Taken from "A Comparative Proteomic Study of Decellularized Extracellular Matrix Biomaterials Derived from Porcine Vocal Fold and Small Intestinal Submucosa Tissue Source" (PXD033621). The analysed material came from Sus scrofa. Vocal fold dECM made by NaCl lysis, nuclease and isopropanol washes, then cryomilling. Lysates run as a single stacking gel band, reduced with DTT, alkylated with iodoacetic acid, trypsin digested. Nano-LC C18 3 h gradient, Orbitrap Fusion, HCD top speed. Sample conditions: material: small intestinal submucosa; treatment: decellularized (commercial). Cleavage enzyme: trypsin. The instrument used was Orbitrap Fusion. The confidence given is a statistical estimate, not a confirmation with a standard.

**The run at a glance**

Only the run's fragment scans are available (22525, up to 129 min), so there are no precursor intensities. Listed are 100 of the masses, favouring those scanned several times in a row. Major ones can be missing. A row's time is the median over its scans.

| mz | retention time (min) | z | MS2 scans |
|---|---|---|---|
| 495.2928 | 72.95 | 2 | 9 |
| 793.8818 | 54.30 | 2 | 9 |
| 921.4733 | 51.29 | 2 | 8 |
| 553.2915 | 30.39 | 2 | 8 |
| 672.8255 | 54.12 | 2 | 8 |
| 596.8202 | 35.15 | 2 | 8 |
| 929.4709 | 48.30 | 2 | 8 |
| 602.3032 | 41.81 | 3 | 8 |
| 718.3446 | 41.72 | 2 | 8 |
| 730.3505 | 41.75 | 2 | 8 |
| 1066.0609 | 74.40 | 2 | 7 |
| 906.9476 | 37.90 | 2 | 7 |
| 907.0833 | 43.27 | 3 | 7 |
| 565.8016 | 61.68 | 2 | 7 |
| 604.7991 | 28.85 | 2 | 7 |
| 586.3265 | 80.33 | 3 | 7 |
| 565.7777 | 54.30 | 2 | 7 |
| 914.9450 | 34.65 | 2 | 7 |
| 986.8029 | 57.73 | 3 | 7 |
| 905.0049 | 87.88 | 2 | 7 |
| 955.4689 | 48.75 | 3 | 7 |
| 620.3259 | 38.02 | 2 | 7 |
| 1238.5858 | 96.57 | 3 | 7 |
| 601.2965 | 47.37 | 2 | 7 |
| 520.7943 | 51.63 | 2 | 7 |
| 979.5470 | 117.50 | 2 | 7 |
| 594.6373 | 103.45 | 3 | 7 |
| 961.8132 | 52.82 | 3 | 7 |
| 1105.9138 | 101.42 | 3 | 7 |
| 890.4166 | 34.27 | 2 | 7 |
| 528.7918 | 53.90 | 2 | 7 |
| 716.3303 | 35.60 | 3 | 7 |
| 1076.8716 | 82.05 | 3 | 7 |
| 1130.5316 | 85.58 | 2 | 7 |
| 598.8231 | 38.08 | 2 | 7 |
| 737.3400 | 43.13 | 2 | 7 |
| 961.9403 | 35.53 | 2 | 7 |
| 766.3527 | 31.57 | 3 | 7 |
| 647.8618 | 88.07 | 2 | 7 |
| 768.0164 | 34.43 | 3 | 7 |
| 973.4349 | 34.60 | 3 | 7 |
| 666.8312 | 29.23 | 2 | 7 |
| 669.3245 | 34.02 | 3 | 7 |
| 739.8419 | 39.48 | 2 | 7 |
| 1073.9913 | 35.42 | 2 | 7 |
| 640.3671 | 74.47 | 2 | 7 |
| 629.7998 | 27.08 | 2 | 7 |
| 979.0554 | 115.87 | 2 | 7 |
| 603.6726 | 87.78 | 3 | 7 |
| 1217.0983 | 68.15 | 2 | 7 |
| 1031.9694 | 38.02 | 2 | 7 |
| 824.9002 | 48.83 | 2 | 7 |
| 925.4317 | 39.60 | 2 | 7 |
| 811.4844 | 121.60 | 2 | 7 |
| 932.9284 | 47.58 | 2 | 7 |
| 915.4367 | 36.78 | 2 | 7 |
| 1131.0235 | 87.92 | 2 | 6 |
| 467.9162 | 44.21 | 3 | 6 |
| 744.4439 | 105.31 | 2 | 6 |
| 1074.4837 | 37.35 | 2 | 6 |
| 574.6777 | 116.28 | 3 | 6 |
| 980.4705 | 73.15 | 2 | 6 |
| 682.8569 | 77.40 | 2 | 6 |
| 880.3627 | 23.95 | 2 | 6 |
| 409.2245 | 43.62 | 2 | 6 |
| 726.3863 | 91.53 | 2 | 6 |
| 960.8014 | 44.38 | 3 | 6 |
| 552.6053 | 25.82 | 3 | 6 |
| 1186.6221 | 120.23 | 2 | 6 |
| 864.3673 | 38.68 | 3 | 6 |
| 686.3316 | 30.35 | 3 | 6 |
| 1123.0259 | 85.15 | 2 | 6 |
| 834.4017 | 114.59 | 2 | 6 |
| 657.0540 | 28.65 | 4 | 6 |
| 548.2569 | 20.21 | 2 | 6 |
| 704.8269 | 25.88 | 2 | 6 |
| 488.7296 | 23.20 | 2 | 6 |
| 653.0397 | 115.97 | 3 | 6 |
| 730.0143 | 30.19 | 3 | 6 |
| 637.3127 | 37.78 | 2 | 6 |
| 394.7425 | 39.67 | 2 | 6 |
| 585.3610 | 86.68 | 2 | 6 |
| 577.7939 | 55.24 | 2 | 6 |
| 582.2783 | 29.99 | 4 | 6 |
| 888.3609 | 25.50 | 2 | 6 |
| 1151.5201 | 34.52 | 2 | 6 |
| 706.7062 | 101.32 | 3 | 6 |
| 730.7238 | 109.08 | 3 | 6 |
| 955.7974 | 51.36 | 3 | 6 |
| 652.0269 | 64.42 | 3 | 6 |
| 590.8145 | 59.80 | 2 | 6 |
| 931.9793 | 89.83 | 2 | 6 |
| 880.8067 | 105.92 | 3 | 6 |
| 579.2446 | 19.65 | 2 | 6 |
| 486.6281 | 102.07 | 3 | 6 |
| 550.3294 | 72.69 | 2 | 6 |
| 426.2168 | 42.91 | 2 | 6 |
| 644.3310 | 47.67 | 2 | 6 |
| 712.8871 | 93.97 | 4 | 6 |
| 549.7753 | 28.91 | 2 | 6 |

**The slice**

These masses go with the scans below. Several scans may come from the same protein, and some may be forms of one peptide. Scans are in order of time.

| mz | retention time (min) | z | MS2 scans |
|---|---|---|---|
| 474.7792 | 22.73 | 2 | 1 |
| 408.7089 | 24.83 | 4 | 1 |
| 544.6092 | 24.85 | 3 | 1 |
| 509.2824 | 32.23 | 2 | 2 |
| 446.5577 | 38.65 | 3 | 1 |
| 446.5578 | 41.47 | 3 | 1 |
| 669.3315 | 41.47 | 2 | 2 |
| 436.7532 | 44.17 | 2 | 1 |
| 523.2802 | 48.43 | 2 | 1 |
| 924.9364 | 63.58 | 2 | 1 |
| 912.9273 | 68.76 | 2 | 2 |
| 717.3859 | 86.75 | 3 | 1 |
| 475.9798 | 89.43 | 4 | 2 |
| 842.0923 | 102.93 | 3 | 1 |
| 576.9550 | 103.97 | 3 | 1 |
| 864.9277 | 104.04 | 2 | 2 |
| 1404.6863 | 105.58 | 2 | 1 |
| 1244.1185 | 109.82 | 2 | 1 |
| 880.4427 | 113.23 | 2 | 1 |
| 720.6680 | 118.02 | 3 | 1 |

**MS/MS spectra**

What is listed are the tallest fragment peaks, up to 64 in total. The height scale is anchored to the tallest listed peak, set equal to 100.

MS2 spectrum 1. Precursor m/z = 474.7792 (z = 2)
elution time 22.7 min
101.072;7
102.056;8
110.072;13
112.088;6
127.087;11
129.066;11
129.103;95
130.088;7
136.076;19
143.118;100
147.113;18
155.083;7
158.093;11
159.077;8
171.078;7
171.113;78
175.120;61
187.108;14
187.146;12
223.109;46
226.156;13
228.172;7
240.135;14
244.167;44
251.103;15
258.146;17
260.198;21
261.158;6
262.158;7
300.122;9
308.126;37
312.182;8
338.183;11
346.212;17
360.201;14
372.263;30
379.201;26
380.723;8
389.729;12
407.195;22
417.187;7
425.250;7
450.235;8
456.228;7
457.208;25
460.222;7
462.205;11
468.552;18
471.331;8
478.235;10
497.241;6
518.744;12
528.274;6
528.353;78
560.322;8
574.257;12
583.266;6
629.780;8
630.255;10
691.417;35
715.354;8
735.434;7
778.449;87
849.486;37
What it could be:
* VASYGVKPK	0.99
Fragment matches: [(143.118, "a2"), (129.103, "y1-18"), (778.449, "y7"), (171.113, "b2"), (528.353, "y5"), (223.109, "SY-28 internal"), (244.167, "y2"), (308.126, "SYG internal"), (849.486, "y8"), (691.417, "y6"), (372.263, "y3"), (407.195, "SYGV internal"), (136.076, "Y immonium"), (147.113, "y1"), (258.146, "b3"), (346.212, "y6(2+)"), (251.103, "SY internal"), (240.135, "b3-18"), (226.156, "y2-18"), (389.729, "y7(2+)"), (478.235, "b5"), (471.331, "y4"), (450.235, "a5"), (159.077, "AS internal"), (380.723, "y7-18(2+)"), (425.250, "y8(2+)"), (460.222, "b5-18"), (130.088, "y1-17"), (228.172, "VK internal")]

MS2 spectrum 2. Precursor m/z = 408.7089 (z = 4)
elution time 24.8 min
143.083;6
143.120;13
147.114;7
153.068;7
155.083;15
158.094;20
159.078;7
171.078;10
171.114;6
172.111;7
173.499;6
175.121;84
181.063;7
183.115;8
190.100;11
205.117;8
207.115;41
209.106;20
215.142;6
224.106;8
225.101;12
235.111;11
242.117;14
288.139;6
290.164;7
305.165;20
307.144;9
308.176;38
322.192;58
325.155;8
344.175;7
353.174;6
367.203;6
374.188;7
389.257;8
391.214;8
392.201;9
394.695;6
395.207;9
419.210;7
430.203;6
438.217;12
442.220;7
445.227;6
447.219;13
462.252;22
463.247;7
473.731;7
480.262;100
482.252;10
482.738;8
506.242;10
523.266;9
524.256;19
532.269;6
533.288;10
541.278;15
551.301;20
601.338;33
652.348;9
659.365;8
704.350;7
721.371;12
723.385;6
What it could be:
* VAHSEKPGSTSAASFR	0.99
Fragment matches: [(480.262, "y4"), (175.121, "y1"), (322.192, "y2"), (207.115, "SF-28 internal"), (308.176, "b3"), (462.252, "y4-18"), (158.094, "y1-17"), (551.301, "y5"), (305.165, "y2-17"), (209.106, "AH internal"), (524.256, "b5"), (541.278, "b11(2+)"), (155.083, "PG internal"), (242.117, "PGS internal"), (143.120, "a2"), (225.101, "HS internal"), (721.371, "y7-18"), (235.111, "SF internal"), (506.242, "b5-18"), (533.288, "y5-18"), (392.201, "y3-17"), (652.348, "b6"), (395.207, "b4"), (224.106, "PGS-18 internal"), (391.214, "y3-18"), (205.117, "y3(2+)"), (442.220, "y9(2+)"), (159.078, "SA internal"), (290.164, "b3-18"), (532.269, "b11-18(2+)"), (171.114, "b2"), (143.083, "AA internal")]

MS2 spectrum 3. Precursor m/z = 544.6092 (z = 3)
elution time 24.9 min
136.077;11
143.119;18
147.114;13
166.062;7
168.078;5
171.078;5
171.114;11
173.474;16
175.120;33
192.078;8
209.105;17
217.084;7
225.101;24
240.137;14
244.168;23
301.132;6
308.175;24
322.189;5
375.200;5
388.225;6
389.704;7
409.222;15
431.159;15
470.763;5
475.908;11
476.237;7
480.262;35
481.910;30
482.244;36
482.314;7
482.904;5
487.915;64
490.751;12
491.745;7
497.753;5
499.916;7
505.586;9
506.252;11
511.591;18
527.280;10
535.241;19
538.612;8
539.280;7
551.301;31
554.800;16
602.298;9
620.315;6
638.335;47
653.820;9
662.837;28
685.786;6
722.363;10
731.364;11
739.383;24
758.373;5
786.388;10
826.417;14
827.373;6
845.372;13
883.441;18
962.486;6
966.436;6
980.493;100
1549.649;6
The same neutral mass as scan 2, in a different charge state and at about the same time. Recurring here: scan 2's b2, b3, y1, y2, y4 and y5.
What it could be:
* VAHSEKPGSTSAASFR	0.99
Fragment matches: [(980.493, "y10"), (487.915, "y14(3+)"), (638.335, "y6"), (482.244, "y10-17(2+)"), (480.262, "y4"), (175.120, "y1"), (551.301, "y5"), (662.837, "y13(2+)"), (225.101, "HS internal"), (739.383, "y7"), (308.175, "b3"), (511.591, "y15(3+)"), (143.119, "a2"), (883.441, "y9"), (209.105, "AH internal"), (554.800, "y11(2+)"), (409.222, "y3"), (826.417, "y8"), (490.751, "y10(2+)"), (171.114, "b2"), (731.364, "y14(2+)"), (722.363, "y14-18(2+)"), (653.820, "y13-18(2+)"), (538.612, "p-18(3+)"), (217.084, "SE internal"), (620.315, "y6-18"), (962.486, "y10-18"), (758.373, "y15-17(2+)"), (497.753, "b10(2+)"), (375.200, "b7(2+)"), (322.189, "y2")]

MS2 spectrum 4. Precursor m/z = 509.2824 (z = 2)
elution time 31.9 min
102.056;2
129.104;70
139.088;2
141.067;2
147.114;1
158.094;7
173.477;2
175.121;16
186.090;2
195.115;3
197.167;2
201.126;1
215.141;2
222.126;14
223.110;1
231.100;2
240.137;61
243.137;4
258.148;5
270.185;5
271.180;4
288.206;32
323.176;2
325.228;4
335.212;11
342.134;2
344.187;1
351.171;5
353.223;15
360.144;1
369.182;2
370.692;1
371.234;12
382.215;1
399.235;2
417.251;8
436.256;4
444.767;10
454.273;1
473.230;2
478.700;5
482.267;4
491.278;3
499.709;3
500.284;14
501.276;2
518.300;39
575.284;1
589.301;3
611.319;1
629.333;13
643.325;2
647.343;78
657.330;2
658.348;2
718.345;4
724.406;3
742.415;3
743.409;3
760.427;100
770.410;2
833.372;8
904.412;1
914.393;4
What it could be:
* EKIETELR	0.99
Fragment matches: [(760.427, "y6"), (647.343, "y5"), (240.137, "b2-18"), (518.300, "y4"), (288.206, "y2"), (175.121, "y1"), (353.223, "b3-18"), (500.284, "p-18(2+)"), (629.333, "y5-18"), (371.234, "b3"), (444.767, "y7(2+)"), (417.251, "y3"), (158.094, "y1-17"), (258.148, "b2"), (271.180, "y2-17"), (436.256, "y7-17(2+)"), (482.267, "b4-18"), (243.137, "IE internal"), (743.409, "y6-17"), (742.415, "y6-18"), (215.141, "IE-28 internal"), (501.276, "y4-17"), (473.230, "IETE internal"), (102.056, "a1"), (231.100, "ET internal"), (342.134, "ETE-18 internal"), (360.144, "ETE internal"), (344.187, "IET internal")]

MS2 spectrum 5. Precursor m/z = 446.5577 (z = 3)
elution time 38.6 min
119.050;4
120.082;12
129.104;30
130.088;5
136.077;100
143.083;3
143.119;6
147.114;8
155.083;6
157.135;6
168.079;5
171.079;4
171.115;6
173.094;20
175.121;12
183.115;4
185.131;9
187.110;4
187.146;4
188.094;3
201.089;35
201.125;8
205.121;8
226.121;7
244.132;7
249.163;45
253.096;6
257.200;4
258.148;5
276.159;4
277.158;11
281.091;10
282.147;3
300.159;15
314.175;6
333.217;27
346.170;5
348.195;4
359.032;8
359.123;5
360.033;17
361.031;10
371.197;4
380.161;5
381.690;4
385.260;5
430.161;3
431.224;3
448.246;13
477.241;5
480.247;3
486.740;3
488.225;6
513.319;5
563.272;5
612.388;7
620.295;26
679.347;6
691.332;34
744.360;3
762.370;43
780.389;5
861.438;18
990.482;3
What it could be:
* YLAEVAAGDDK[Carboxymethyl]K	0.70
* anything else	0.30
Fragment matches: [(136.077, "Y immonium"), (249.163, "a2"), (762.370, "y7"), (201.089, "AE internal"), (691.332, "y6"), (129.104, "y1-18"), (333.217, "y2"), (620.295, "y5"), (173.094, "AE-28 internal"), (861.438, "y8"), (300.159, "AEV internal"), (448.246, "y3"), (277.158, "b2"), (185.131, "LA internal"), (147.114, "y1"), (171.115, "VA internal"), (157.135, "LA-28 internal"), (143.119, "VA-28 internal"), (314.175, "LAE internal"), (130.088, "y1-17"), (346.170, "y6(2+)"), (563.272, "y4"), (477.241, "b4"), (359.123, "AGDD internal"), (381.690, "y7(2+)"), (371.197, "AEVA internal"), (348.195, "b3"), (282.147, "AEV-18 internal"), (431.224, "y8(2+)"), (990.482, "y9"), (486.740, "y9-18(2+)"), (744.360, "y7-18"), (143.083, "AA internal")]

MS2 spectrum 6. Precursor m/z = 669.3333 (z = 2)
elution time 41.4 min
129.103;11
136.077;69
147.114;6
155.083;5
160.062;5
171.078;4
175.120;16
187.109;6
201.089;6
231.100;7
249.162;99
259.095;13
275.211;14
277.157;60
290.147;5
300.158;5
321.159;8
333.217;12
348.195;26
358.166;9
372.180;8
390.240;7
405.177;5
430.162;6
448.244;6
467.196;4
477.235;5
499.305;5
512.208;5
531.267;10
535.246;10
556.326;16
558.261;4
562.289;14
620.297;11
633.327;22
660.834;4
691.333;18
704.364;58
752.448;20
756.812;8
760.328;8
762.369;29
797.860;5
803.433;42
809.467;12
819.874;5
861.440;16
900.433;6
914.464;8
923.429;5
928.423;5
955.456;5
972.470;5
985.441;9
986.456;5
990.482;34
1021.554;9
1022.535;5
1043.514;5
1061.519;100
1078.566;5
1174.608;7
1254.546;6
What it could be:
* YLAEVAT[Formyl]GDDKK	0.90
Fragment matches: [(1061.519, "y10"), (249.162, "a2"), (136.077, "Y immonium"), (277.157, "b2"), (990.482, "y9"), (762.369, "y7"), (348.195, "b3"), (691.333, "y6"), (861.440, "y8"), (275.211, "y2"), (562.289, "y5"), (129.103, "y1-18"), (531.267, "y10(2+)"), (390.240, "y3"), (1174.608, "y11"), (147.114, "y1"), (201.089, "AE internal"), (972.470, "y9-18"), (1043.514, "y10-18"), (300.158, "AEV internal"), (477.235, "b4")]

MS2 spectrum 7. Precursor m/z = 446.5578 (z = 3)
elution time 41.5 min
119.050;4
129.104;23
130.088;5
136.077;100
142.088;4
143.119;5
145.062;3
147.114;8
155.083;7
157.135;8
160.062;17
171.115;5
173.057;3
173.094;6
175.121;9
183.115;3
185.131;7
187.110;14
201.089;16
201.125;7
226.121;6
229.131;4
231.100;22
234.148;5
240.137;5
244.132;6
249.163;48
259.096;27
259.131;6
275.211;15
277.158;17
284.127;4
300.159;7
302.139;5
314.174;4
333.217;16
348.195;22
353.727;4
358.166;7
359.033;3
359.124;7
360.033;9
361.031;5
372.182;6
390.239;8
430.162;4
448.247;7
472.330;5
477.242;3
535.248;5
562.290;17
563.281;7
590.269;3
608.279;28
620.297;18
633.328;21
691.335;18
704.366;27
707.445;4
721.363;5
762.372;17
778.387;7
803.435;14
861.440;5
Same neutral mass as scan 6, in a different charge state and at about the same time. The peaks in common include that scan's b4, y1, y2, y3, y5, y6, y7 and y8.
What it could be:
* YLAEVAT[Formyl]GDDKK	0.90
Fragment matches: [(136.077, "Y immonium"), (249.163, "a2"), (129.104, "y1-18"), (348.195, "b3"), (691.335, "y6"), (562.290, "y5"), (277.158, "b2"), (762.372, "y7"), (201.089, "AE internal"), (275.211, "y2"), (187.110, "y3-17(2+)"), (147.114, "y1"), (157.135, "LA-28 internal"), (390.239, "y3"), (185.131, "LA internal"), (300.159, "AEV internal"), (173.094, "AE-28 internal"), (244.132, "y4-18(2+)"), (861.440, "y8"), (143.119, "VA-28 internal"), (130.088, "y1-17"), (171.115, "VA internal"), (314.174, "LAE internal"), (477.242, "b4"), (145.062, "GD-28 internal"), (173.057, "GD internal")]

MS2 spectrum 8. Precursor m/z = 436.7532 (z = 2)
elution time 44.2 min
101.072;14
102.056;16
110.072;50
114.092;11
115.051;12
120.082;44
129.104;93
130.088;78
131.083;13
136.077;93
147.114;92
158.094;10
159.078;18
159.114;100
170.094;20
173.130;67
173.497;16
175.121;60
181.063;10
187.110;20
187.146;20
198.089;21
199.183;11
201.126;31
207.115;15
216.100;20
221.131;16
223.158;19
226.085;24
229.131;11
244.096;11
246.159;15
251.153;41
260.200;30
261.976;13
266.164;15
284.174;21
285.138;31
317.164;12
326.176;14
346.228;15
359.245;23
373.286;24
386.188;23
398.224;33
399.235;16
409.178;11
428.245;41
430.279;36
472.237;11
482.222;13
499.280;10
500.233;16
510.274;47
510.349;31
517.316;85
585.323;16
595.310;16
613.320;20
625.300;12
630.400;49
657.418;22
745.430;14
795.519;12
What it could be:
* GGTFHLLK	0.99
Fragment matches: [(129.104, "y1-18"), (147.114, "y1"), (130.088, "y1-17"), (110.072, "H immonium"), (120.082, "F immonium"), (428.245, "p-17(2+)"), (398.224, "FHL internal"), (510.349, "y4"), (260.200, "y2"), (373.286, "y3"), (386.188, "TFH internal"), (657.418, "y5"), (198.089, "b3-18"), (613.320, "b6"), (216.100, "b3"), (500.233, "b5"), (595.310, "b6-18"), (585.323, "a6"), (399.235, "y7-18(2+)"), (482.222, "b5-18"), (115.051, "b2"), (472.237, "a5")]

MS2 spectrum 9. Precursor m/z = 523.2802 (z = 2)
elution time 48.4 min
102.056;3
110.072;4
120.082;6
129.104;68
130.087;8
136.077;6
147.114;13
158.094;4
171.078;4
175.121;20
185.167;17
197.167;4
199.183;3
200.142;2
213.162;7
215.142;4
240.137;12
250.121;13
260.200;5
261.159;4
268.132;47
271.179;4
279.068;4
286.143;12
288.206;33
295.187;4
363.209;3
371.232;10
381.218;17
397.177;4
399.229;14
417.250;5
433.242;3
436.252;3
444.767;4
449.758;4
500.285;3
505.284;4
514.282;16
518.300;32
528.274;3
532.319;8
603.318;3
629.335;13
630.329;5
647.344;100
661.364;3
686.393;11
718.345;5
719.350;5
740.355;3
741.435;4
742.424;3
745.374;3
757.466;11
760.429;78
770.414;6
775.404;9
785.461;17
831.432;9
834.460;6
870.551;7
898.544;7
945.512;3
Compared with scan 4, this peptide measures about 28.00 Da heavier. Shared peaks include that scan's y1, y2, y3, y4, y5, y6 and y7(2+). Moved by the same mass: that scan's b2 to 286.143, b3 to 399.229.
What it could be:
* [Formyl]-EKIETELR	0.90
Fragment matches: [(647.344, "y5"), (760.429, "y6"), (268.132, "b2-18"), (288.206, "y2"), (518.300, "y4"), (175.121, "y1"), (381.218, "b3-18"), (514.282, "p-18(2+)"), (399.229, "b3"), (629.335, "y5-18"), (286.143, "b2"), (371.232, "a3"), (417.250, "y3"), (444.767, "y7(2+)"), (271.179, "y2-17"), (158.094, "y1-17"), (742.424, "y6-18"), (500.285, "y4-18"), (528.274, "b4"), (102.056, "E immonium"), (740.355, "b6-18"), (436.252, "y7-17(2+)")]

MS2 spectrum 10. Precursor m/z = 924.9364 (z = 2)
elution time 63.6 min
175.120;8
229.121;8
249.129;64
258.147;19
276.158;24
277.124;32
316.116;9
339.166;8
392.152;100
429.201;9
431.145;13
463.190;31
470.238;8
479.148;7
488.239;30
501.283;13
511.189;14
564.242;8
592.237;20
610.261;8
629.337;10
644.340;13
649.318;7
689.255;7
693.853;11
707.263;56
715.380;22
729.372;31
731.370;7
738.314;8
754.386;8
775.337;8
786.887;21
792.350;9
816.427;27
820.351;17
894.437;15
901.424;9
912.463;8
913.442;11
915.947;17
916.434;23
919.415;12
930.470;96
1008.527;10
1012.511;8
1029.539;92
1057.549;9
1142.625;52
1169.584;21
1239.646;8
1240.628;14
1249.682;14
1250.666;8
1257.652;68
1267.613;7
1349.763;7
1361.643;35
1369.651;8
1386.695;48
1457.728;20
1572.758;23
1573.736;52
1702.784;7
What it could be:
* M[Dioxidation]LDAEDIVNTARPDEK	0.85
* anything else	0.15
Fragment matches: [(392.152, "b3"), (930.470, "y8"), (1029.539, "y9"), (1257.652, "y11"), (249.129, "a2"), (707.263, "b6"), (1142.625, "y10"), (1573.736, "b14"), (1386.695, "y12"), (1361.643, "b12"), (277.124, "b2"), (729.372, "y13(2+)"), (463.190, "b4"), (488.239, "y4"), (816.427, "y7"), (276.158, "y2"), (916.434, "p-17(2+)"), (1572.758, "y14"), (715.380, "y6"), (786.887, "y14(2+)"), (592.237, "b5"), (1457.728, "y13"), (258.147, "y2-18"), (820.351, "b7"), (915.947, "p-18(2+)"), (1240.628, "y11-17"), (644.340, "y5"), (431.145, "DAED internal"), (919.415, "b8"), (913.442, "y8-17"), (693.853, "y12(2+)"), (629.337, "y11(2+)"), (792.350, "a7"), (316.116, "DAE internal"), (429.201, "LDAE internal"), (912.463, "y8-18"), (1012.511, "y9-17"), (564.242, "a5"), (229.121, "LD internal"), (1239.646, "y11-18"), (689.255, "b6-18"), (1702.784, "b15")]

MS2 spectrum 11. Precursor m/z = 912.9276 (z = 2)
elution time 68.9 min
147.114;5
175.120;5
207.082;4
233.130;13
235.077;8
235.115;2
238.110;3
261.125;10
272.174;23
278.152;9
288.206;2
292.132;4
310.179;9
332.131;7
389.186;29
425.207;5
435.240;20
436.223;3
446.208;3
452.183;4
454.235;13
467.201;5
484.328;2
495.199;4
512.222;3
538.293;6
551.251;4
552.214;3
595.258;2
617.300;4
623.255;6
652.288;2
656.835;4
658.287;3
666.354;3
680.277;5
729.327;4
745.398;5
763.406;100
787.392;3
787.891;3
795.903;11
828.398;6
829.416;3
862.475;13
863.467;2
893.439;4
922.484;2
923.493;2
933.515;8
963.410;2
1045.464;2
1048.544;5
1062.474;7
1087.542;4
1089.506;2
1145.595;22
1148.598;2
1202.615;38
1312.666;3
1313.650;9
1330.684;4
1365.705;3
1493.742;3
What it could be:
* M[Dioxidation]APYQGPDAVPGALDYK	0.85
* anything else	0.15
Fragment matches: [(763.406, "y7"), (1202.615, "y12"), (389.186, "PYQ internal"), (1145.595, "y11"), (233.130, "PY-28 internal"), (454.235, "PGALD internal"), (862.475, "y8"), (795.903, "y15(2+)"), (261.125, "PY internal"), (1313.650, "y13-17"), (310.179, "y2"), (933.515, "y9"), (235.077, "b2"), (332.131, "b3"), (1062.474, "b10"), (538.293, "y4"), (623.255, "b5"), (425.207, "y3"), (745.398, "y7-18"), (1048.544, "y10"), (147.114, "y1"), (680.277, "b6"), (467.201, "a4"), (495.199, "b4"), (617.300, "PGALDY internal"), (207.082, "a2"), (656.835, "y13-18(2+)"), (1330.684, "y13"), (292.132, "YQ internal"), (787.891, "y15-17(2+) 13C"), (666.354, "y6"), (446.208, "PYQG internal"), (1312.666, "y13-18"), (658.287, "PYQGPD internal"), (1493.742, "y14"), (787.392, "y15-17(2+)"), (595.258, "a5")]

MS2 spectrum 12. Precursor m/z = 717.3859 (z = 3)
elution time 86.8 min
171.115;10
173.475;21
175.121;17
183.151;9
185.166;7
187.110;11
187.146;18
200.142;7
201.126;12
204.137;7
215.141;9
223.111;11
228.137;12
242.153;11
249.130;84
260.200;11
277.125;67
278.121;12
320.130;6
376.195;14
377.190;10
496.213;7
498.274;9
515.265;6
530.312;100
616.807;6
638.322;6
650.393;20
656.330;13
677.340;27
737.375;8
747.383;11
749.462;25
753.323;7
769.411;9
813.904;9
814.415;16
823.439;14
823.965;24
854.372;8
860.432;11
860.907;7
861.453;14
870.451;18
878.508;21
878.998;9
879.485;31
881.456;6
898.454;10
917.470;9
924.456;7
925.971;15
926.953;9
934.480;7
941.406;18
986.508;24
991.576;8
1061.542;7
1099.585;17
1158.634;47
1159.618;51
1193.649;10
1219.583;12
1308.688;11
What it could be:
* M[Dioxidation]LVQPLKDSDLEVYNIIK	0.85
* anything else	0.15
Fragment matches: [(249.130, "a2"), (277.125, "b2"), (879.485, "y15-17(2+)"), (749.462, "y6"), (823.965, "y14(2+)"), (878.508, "y7"), (650.393, "y5"), (187.146, "y3(2+)"), (376.195, "b3"), (656.330, "PLKDSD internal"), (1308.688, "y11"), (260.200, "y2"), (1193.649, "y10"), (377.190, "VYN internal"), (878.998, "y15-18(2+)")]

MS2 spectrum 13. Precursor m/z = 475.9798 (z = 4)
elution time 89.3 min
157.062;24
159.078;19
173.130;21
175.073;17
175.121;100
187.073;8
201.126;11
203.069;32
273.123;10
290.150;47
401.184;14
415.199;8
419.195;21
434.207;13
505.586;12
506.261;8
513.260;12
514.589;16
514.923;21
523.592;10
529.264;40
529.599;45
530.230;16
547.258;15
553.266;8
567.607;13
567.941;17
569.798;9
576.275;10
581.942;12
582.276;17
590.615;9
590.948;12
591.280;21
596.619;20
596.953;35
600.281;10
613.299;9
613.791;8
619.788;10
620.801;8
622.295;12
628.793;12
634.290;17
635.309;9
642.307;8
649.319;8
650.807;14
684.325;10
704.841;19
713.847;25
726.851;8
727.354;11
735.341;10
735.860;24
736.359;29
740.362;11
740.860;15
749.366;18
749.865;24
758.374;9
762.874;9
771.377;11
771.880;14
What it could be: unassigned

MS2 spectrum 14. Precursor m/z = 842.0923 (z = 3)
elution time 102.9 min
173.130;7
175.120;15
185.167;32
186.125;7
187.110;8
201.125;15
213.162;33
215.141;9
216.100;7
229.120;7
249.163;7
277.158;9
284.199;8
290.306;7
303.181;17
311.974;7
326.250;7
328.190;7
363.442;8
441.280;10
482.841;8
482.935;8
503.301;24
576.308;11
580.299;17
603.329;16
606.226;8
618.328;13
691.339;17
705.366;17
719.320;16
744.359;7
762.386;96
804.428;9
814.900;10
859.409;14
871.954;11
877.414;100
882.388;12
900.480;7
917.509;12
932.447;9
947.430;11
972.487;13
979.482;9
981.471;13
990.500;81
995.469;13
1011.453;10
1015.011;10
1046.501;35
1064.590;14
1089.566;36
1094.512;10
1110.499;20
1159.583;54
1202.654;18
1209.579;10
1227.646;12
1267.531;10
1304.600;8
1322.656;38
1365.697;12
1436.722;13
What it could be:
* IVLDP[Oxidation]SGSM[Oxidation]NIYLVLDGSDSIGAR	0.70
* anything else	0.30
Fragment matches: [(877.414, "y9"), (762.386, "y8"), (990.500, "y10"), (1159.583, "b11"), (1322.656, "b12"), (1089.566, "y11"), (1046.501, "b10"), (213.162, "b2"), (185.167, "a2"), (503.301, "y5"), (1202.654, "y12"), (705.366, "y7"), (303.181, "y3"), (201.125, "SI internal"), (175.120, "y1"), (859.409, "y9-18"), (972.487, "y10-18"), (618.328, "y6"), (441.280, "b4"), (277.158, "IY internal"), (932.447, "b9"), (606.226, "P[Oxidation]SGSM[Oxidation]N internal"), (328.190, "VLD internal"), (326.250, "b3"), (249.163, "IY-28 internal"), (229.120, "LD internal"), (173.130, "SI-28 internal")]

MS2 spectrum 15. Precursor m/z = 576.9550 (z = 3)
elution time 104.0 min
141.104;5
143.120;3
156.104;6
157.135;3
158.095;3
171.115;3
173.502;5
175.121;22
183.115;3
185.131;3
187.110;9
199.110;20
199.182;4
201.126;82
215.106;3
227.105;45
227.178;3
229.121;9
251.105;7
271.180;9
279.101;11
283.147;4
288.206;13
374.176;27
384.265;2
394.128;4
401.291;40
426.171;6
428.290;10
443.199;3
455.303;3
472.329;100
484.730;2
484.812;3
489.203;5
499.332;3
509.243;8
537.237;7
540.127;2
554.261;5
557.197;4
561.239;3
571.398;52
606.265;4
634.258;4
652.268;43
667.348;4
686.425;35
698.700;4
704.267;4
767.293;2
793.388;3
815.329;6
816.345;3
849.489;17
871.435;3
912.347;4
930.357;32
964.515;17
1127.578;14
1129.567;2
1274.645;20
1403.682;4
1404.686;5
What it could be:
* DIPEFYDYDVALIR	0.99
Fragment matches: [(472.329, "y4"), (201.126, "a2"), (571.398, "y5"), (227.105, "PE internal"), (652.268, "PEFYD internal"), (401.291, "y3"), (686.425, "y6"), (374.176, "PEF internal"), (175.121, "y1"), (1274.645, "y10"), (199.110, "PE-28 internal"), (849.489, "y7"), (964.515, "y8"), (1127.578, "y9"), (288.206, "y2"), (279.101, "YD internal"), (187.110, "DV-28 internal"), (229.121, "b2"), (271.180, "y2-17"), (537.237, "PEFY internal"), (251.105, "YD-28 internal"), (426.171, "FYD internal"), (815.329, "PEFYDY internal"), (1404.686, "y11 13C"), (199.182, "LI-28 internal"), (394.128, "DYD internal"), (1403.682, "y11"), (171.115, "VA internal"), (158.095, "y1-17"), (215.106, "DV internal"), (455.303, "y4-17"), (143.120, "VA-28 internal"), (227.178, "LI internal"), (157.135, "AL-28 internal"), (185.131, "AL internal"), (384.265, "y3-17")]

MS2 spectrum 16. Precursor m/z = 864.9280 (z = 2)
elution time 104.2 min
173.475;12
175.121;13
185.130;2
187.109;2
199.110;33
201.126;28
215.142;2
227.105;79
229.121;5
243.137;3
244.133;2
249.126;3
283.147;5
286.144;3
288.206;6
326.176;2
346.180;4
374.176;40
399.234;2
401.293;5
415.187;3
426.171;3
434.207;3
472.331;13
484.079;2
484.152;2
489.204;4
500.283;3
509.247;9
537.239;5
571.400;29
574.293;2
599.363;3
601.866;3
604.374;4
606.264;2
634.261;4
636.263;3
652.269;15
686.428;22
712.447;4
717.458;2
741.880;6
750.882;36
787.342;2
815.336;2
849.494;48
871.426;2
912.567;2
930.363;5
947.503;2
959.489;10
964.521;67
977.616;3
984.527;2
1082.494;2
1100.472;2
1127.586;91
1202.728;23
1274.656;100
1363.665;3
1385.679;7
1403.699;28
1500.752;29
Same neutral mass as scan 15, in a different charge state and at about the same time. The peaks in common include that scan's y4, y5, y6, y7, y8, y9, y10 and y11.
What it could be:
* DIPEFYDYDVALIR	0.99
Fragment matches: [(1274.656, "y10"), (1127.586, "y9"), (227.105, "PE internal"), (964.521, "y8"), (849.494, "y7"), (374.176, "PEF internal"), (750.882, "y12(2+)"), (199.110, "PE-28 internal"), (1500.752, "y12"), (571.400, "y5"), (201.126, "a2"), (1403.699, "y11"), (686.428, "y6"), (652.269, "PEFYD internal"), (175.121, "y1"), (472.331, "y4"), (1385.679, "y11-18"), (741.880, "y12-18(2+)"), (288.206, "y2"), (537.239, "PEFY internal"), (401.293, "y3"), (229.121, "b2"), (426.171, "FYD internal"), (286.144, "DVA internal"), (815.336, "PEFYDY internal"), (185.130, "AL internal"), (326.176, "b3"), (947.503, "y8-17")]

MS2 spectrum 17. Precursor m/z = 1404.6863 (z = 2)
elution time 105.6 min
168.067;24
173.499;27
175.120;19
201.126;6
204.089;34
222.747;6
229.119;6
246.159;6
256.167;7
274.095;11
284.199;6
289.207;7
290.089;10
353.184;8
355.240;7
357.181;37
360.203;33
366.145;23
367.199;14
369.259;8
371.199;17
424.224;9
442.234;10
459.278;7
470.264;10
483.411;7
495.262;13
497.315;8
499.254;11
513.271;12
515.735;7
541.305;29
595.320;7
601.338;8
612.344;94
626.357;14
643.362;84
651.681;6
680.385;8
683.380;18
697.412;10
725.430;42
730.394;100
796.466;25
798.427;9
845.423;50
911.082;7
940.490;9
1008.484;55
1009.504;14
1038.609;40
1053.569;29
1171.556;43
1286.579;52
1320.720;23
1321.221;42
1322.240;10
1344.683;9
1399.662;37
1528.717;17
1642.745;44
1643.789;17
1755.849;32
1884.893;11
What it could be:
* VEQIAAIAQELNELDYYDSPSVNAR	0.99
Fragment matches: [(730.394, "y7"), (612.344, "b6"), (643.362, "y6"), (1008.484, "y9"), (1286.579, "y11"), (845.423, "y8"), (1642.745, "y14"), (1171.556, "y10"), (725.430, "b7"), (1399.662, "y12"), (357.181, "b3"), (360.203, "y3"), (1755.849, "y15"), (1053.569, "b10"), (541.305, "b5"), (796.466, "b8"), (175.120, "y1"), (371.199, "EQI internal"), (1528.717, "y13"), (1884.893, "y16"), (470.264, "b4"), (442.234, "EQIA internal"), (353.184, "EQI-18 internal"), (256.167, "IAA internal"), (595.320, "b6-17"), (459.278, "y4"), (201.126, "a2"), (229.119, "b2"), (246.159, "y2")]

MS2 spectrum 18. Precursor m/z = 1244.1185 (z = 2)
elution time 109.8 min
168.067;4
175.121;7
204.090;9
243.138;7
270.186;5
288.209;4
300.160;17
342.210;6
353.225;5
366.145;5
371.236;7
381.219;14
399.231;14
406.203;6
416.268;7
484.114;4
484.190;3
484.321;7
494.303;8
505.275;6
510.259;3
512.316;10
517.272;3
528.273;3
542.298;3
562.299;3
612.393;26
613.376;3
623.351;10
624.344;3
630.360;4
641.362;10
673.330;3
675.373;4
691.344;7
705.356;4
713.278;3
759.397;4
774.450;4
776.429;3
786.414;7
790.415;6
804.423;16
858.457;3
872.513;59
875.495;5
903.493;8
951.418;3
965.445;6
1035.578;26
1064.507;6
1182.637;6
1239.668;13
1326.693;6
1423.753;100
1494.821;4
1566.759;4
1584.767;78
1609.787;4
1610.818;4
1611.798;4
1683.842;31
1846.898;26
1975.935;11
What it could be:
* EGLVLEYVC[Carboxymethyl]PSGFYPYPVQIR	0.99
Fragment matches: [(1423.753, "y12"), (1584.767, "y13"), (872.513, "y7"), (1683.842, "y14"), (1035.578, "y8"), (612.393, "y5"), (1846.898, "y15"), (300.160, "b3"), (804.423, "b7"), (399.231, "b4"), (381.219, "b4-18"), (1239.668, "y10"), (1975.935, "y16"), (641.362, "b6"), (623.351, "b6-18"), (512.316, "b5"), (903.493, "b8"), (494.303, "b5-18"), (371.236, "a4"), (243.138, "LE internal"), (484.321, "a5"), (786.414, "b7-18"), (416.268, "y3"), (175.121, "y1"), (505.275, "VLEY internal"), (1182.637, "y9"), (1326.693, "y11"), (406.203, "LEY internal"), (1064.507, "b9"), (270.186, "GLV internal"), (875.495, "a8"), (288.209, "y2"), (1566.759, "y13-18"), (776.429, "a7")]

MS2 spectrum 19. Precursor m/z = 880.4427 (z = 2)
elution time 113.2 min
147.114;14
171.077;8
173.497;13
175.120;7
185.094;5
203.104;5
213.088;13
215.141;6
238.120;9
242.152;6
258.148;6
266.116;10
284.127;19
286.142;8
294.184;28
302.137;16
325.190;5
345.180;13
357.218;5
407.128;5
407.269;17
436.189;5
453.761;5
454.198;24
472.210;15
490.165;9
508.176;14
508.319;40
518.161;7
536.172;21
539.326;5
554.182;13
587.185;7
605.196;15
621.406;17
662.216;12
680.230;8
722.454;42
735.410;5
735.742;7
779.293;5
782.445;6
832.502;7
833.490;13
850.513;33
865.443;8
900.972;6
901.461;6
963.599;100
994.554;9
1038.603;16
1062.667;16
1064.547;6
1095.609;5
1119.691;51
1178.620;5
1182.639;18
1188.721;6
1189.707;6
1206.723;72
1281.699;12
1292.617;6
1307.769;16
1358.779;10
What it could be:
* ETAC[Trioxidation]TSGVLQTLTLFK	0.90
Fragment matches: [(963.599, "y8"), (1206.723, "y11"), (1119.691, "y10"), (722.454, "y6"), (508.319, "y4"), (850.513, "y7"), (294.184, "y2"), (536.172, "b5-18"), (284.127, "b3-18"), (407.269, "y3"), (621.406, "y5"), (1062.667, "y9"), (302.137, "b3"), (1307.769, "y12"), (147.114, "y1"), (213.088, "b2-18"), (345.180, "TSGV internal"), (554.182, "b5"), (833.490, "y7-17"), (680.230, "b7-18"), (832.502, "y7-18"), (215.141, "TL internal"), (1188.721, "y11-18"), (242.152, "LQ internal"), (203.104, "a2"), (357.218, "SGVL internal"), (779.293, "b8-18")]

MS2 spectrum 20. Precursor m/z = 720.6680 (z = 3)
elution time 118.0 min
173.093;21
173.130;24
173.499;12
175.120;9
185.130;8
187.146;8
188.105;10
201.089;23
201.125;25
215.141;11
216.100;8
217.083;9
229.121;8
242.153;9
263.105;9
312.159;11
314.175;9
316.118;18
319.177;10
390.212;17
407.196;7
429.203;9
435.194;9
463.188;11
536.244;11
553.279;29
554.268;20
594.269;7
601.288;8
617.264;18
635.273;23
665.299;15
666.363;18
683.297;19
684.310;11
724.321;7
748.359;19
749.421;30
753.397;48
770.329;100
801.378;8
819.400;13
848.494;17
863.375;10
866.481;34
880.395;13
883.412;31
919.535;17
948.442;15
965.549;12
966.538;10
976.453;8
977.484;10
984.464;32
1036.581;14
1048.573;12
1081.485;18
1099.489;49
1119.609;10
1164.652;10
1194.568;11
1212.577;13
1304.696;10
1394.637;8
What it could be:
* TAFDEAIAELDTLSEES[Formyl]YK	0.85
* anything else	0.15
Fragment matches: [(770.329, "y6"), (1099.489, "y9"), (984.464, "y8"), (883.412, "y7"), (635.273, "b6"), (173.093, "b2"), (748.359, "b7"), (683.297, "y5"), (617.264, "b6-18"), (316.118, "DEA internal"), (1081.485, "y9-18"), (948.442, "b9"), (1212.577, "y10"), (819.400, "b8"), (463.188, "AFDE internal"), (1194.568, "y10-18"), (536.244, "y4-18"), (429.203, "DEAI internal"), (314.175, "EAI internal"), (435.194, "b4"), (801.378, "b8-18"), (1394.637, "y12-18"), (407.196, "y3-18")]

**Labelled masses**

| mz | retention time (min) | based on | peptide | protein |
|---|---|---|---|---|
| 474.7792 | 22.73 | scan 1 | VASYGVKPK | CFB |
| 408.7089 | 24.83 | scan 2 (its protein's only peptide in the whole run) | VAHSEKPGSTSAASFR | VAPA (rests on one peptide) |
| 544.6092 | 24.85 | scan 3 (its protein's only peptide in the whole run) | VAHSEKPGSTSAASFR | VAPA (rests on one peptide) |
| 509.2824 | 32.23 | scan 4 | EKIETELR | YWHAZ |
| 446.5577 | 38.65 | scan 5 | YLAEVAAGDDK[Carboxymethyl]K (uncertain) | YWHAZ, if the peptide is right |
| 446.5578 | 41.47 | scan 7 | YLAEVAT[Formyl]GDDKK | a variant or close relative of YWHAZ |
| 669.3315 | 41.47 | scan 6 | YLAEVAT[Formyl]GDDKK | a variant or close relative of YWHAZ |
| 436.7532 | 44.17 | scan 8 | GGTFHLLK | CFB |
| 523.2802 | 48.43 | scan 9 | [Formyl]-EKIETELR | YWHAZ |
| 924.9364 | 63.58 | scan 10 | M[Dioxidation]LDAEDIVNTARPDEK | ACTN4 |
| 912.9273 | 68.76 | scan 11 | M[Dioxidation]APYQGPDAVPGALDYK | ACTN4 |
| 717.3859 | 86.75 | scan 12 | M[Dioxidation]LVQPLKDSDLEVYNIIK | SHMT1 |
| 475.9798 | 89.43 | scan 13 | unknown | - |
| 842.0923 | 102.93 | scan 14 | IVLDP[Oxidation]SGSM[Oxidation]NIYLVLDGSDSIGAR (uncertain) | CFB, if the peptide is right |
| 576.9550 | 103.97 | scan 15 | DIPEFYDYDVALIR | CFB |
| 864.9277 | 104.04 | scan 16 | DIPEFYDYDVALIR | CFB |
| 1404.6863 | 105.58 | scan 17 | VEQIAAIAQELNELDYYDSPSVNAR | Alpha-actinin-1 (A0A8D0Z9E8) |
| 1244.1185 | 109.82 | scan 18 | EGLVLEYVC[Carboxymethyl]PSGFYPYPVQIR | CFB |
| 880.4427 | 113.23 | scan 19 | ETAC[Trioxidation]TSGVLQTLTLFK | DNPEP |
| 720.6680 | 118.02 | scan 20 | TAFDEAIAELDTLSEES[Formyl]YK | YWHAZ |

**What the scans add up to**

- Scans 1, 8, 15, 16 and 18: 4 peptides of Complement factor B (CFB, Q03710). These scans cover residues 46-74, 300-308 and 568-581 of its 765 residues. Scan 14 may belong here too.
- Scans 4, 6, 7, 9 and 20: 3 peptides of Tyrosine 3-monooxygenase/tryptophan 5-monooxygenase activation protein zeta (YWHAZ, A0A8D0K004) or of its close relatives. Scan 5 may belong here too.
- Scans 10 and 11: 2 peptides of Actinin alpha 4 (ACTN4, A0A8D1XY74). These scans cover residues 240-255 and 883-899 of its 1042 residues.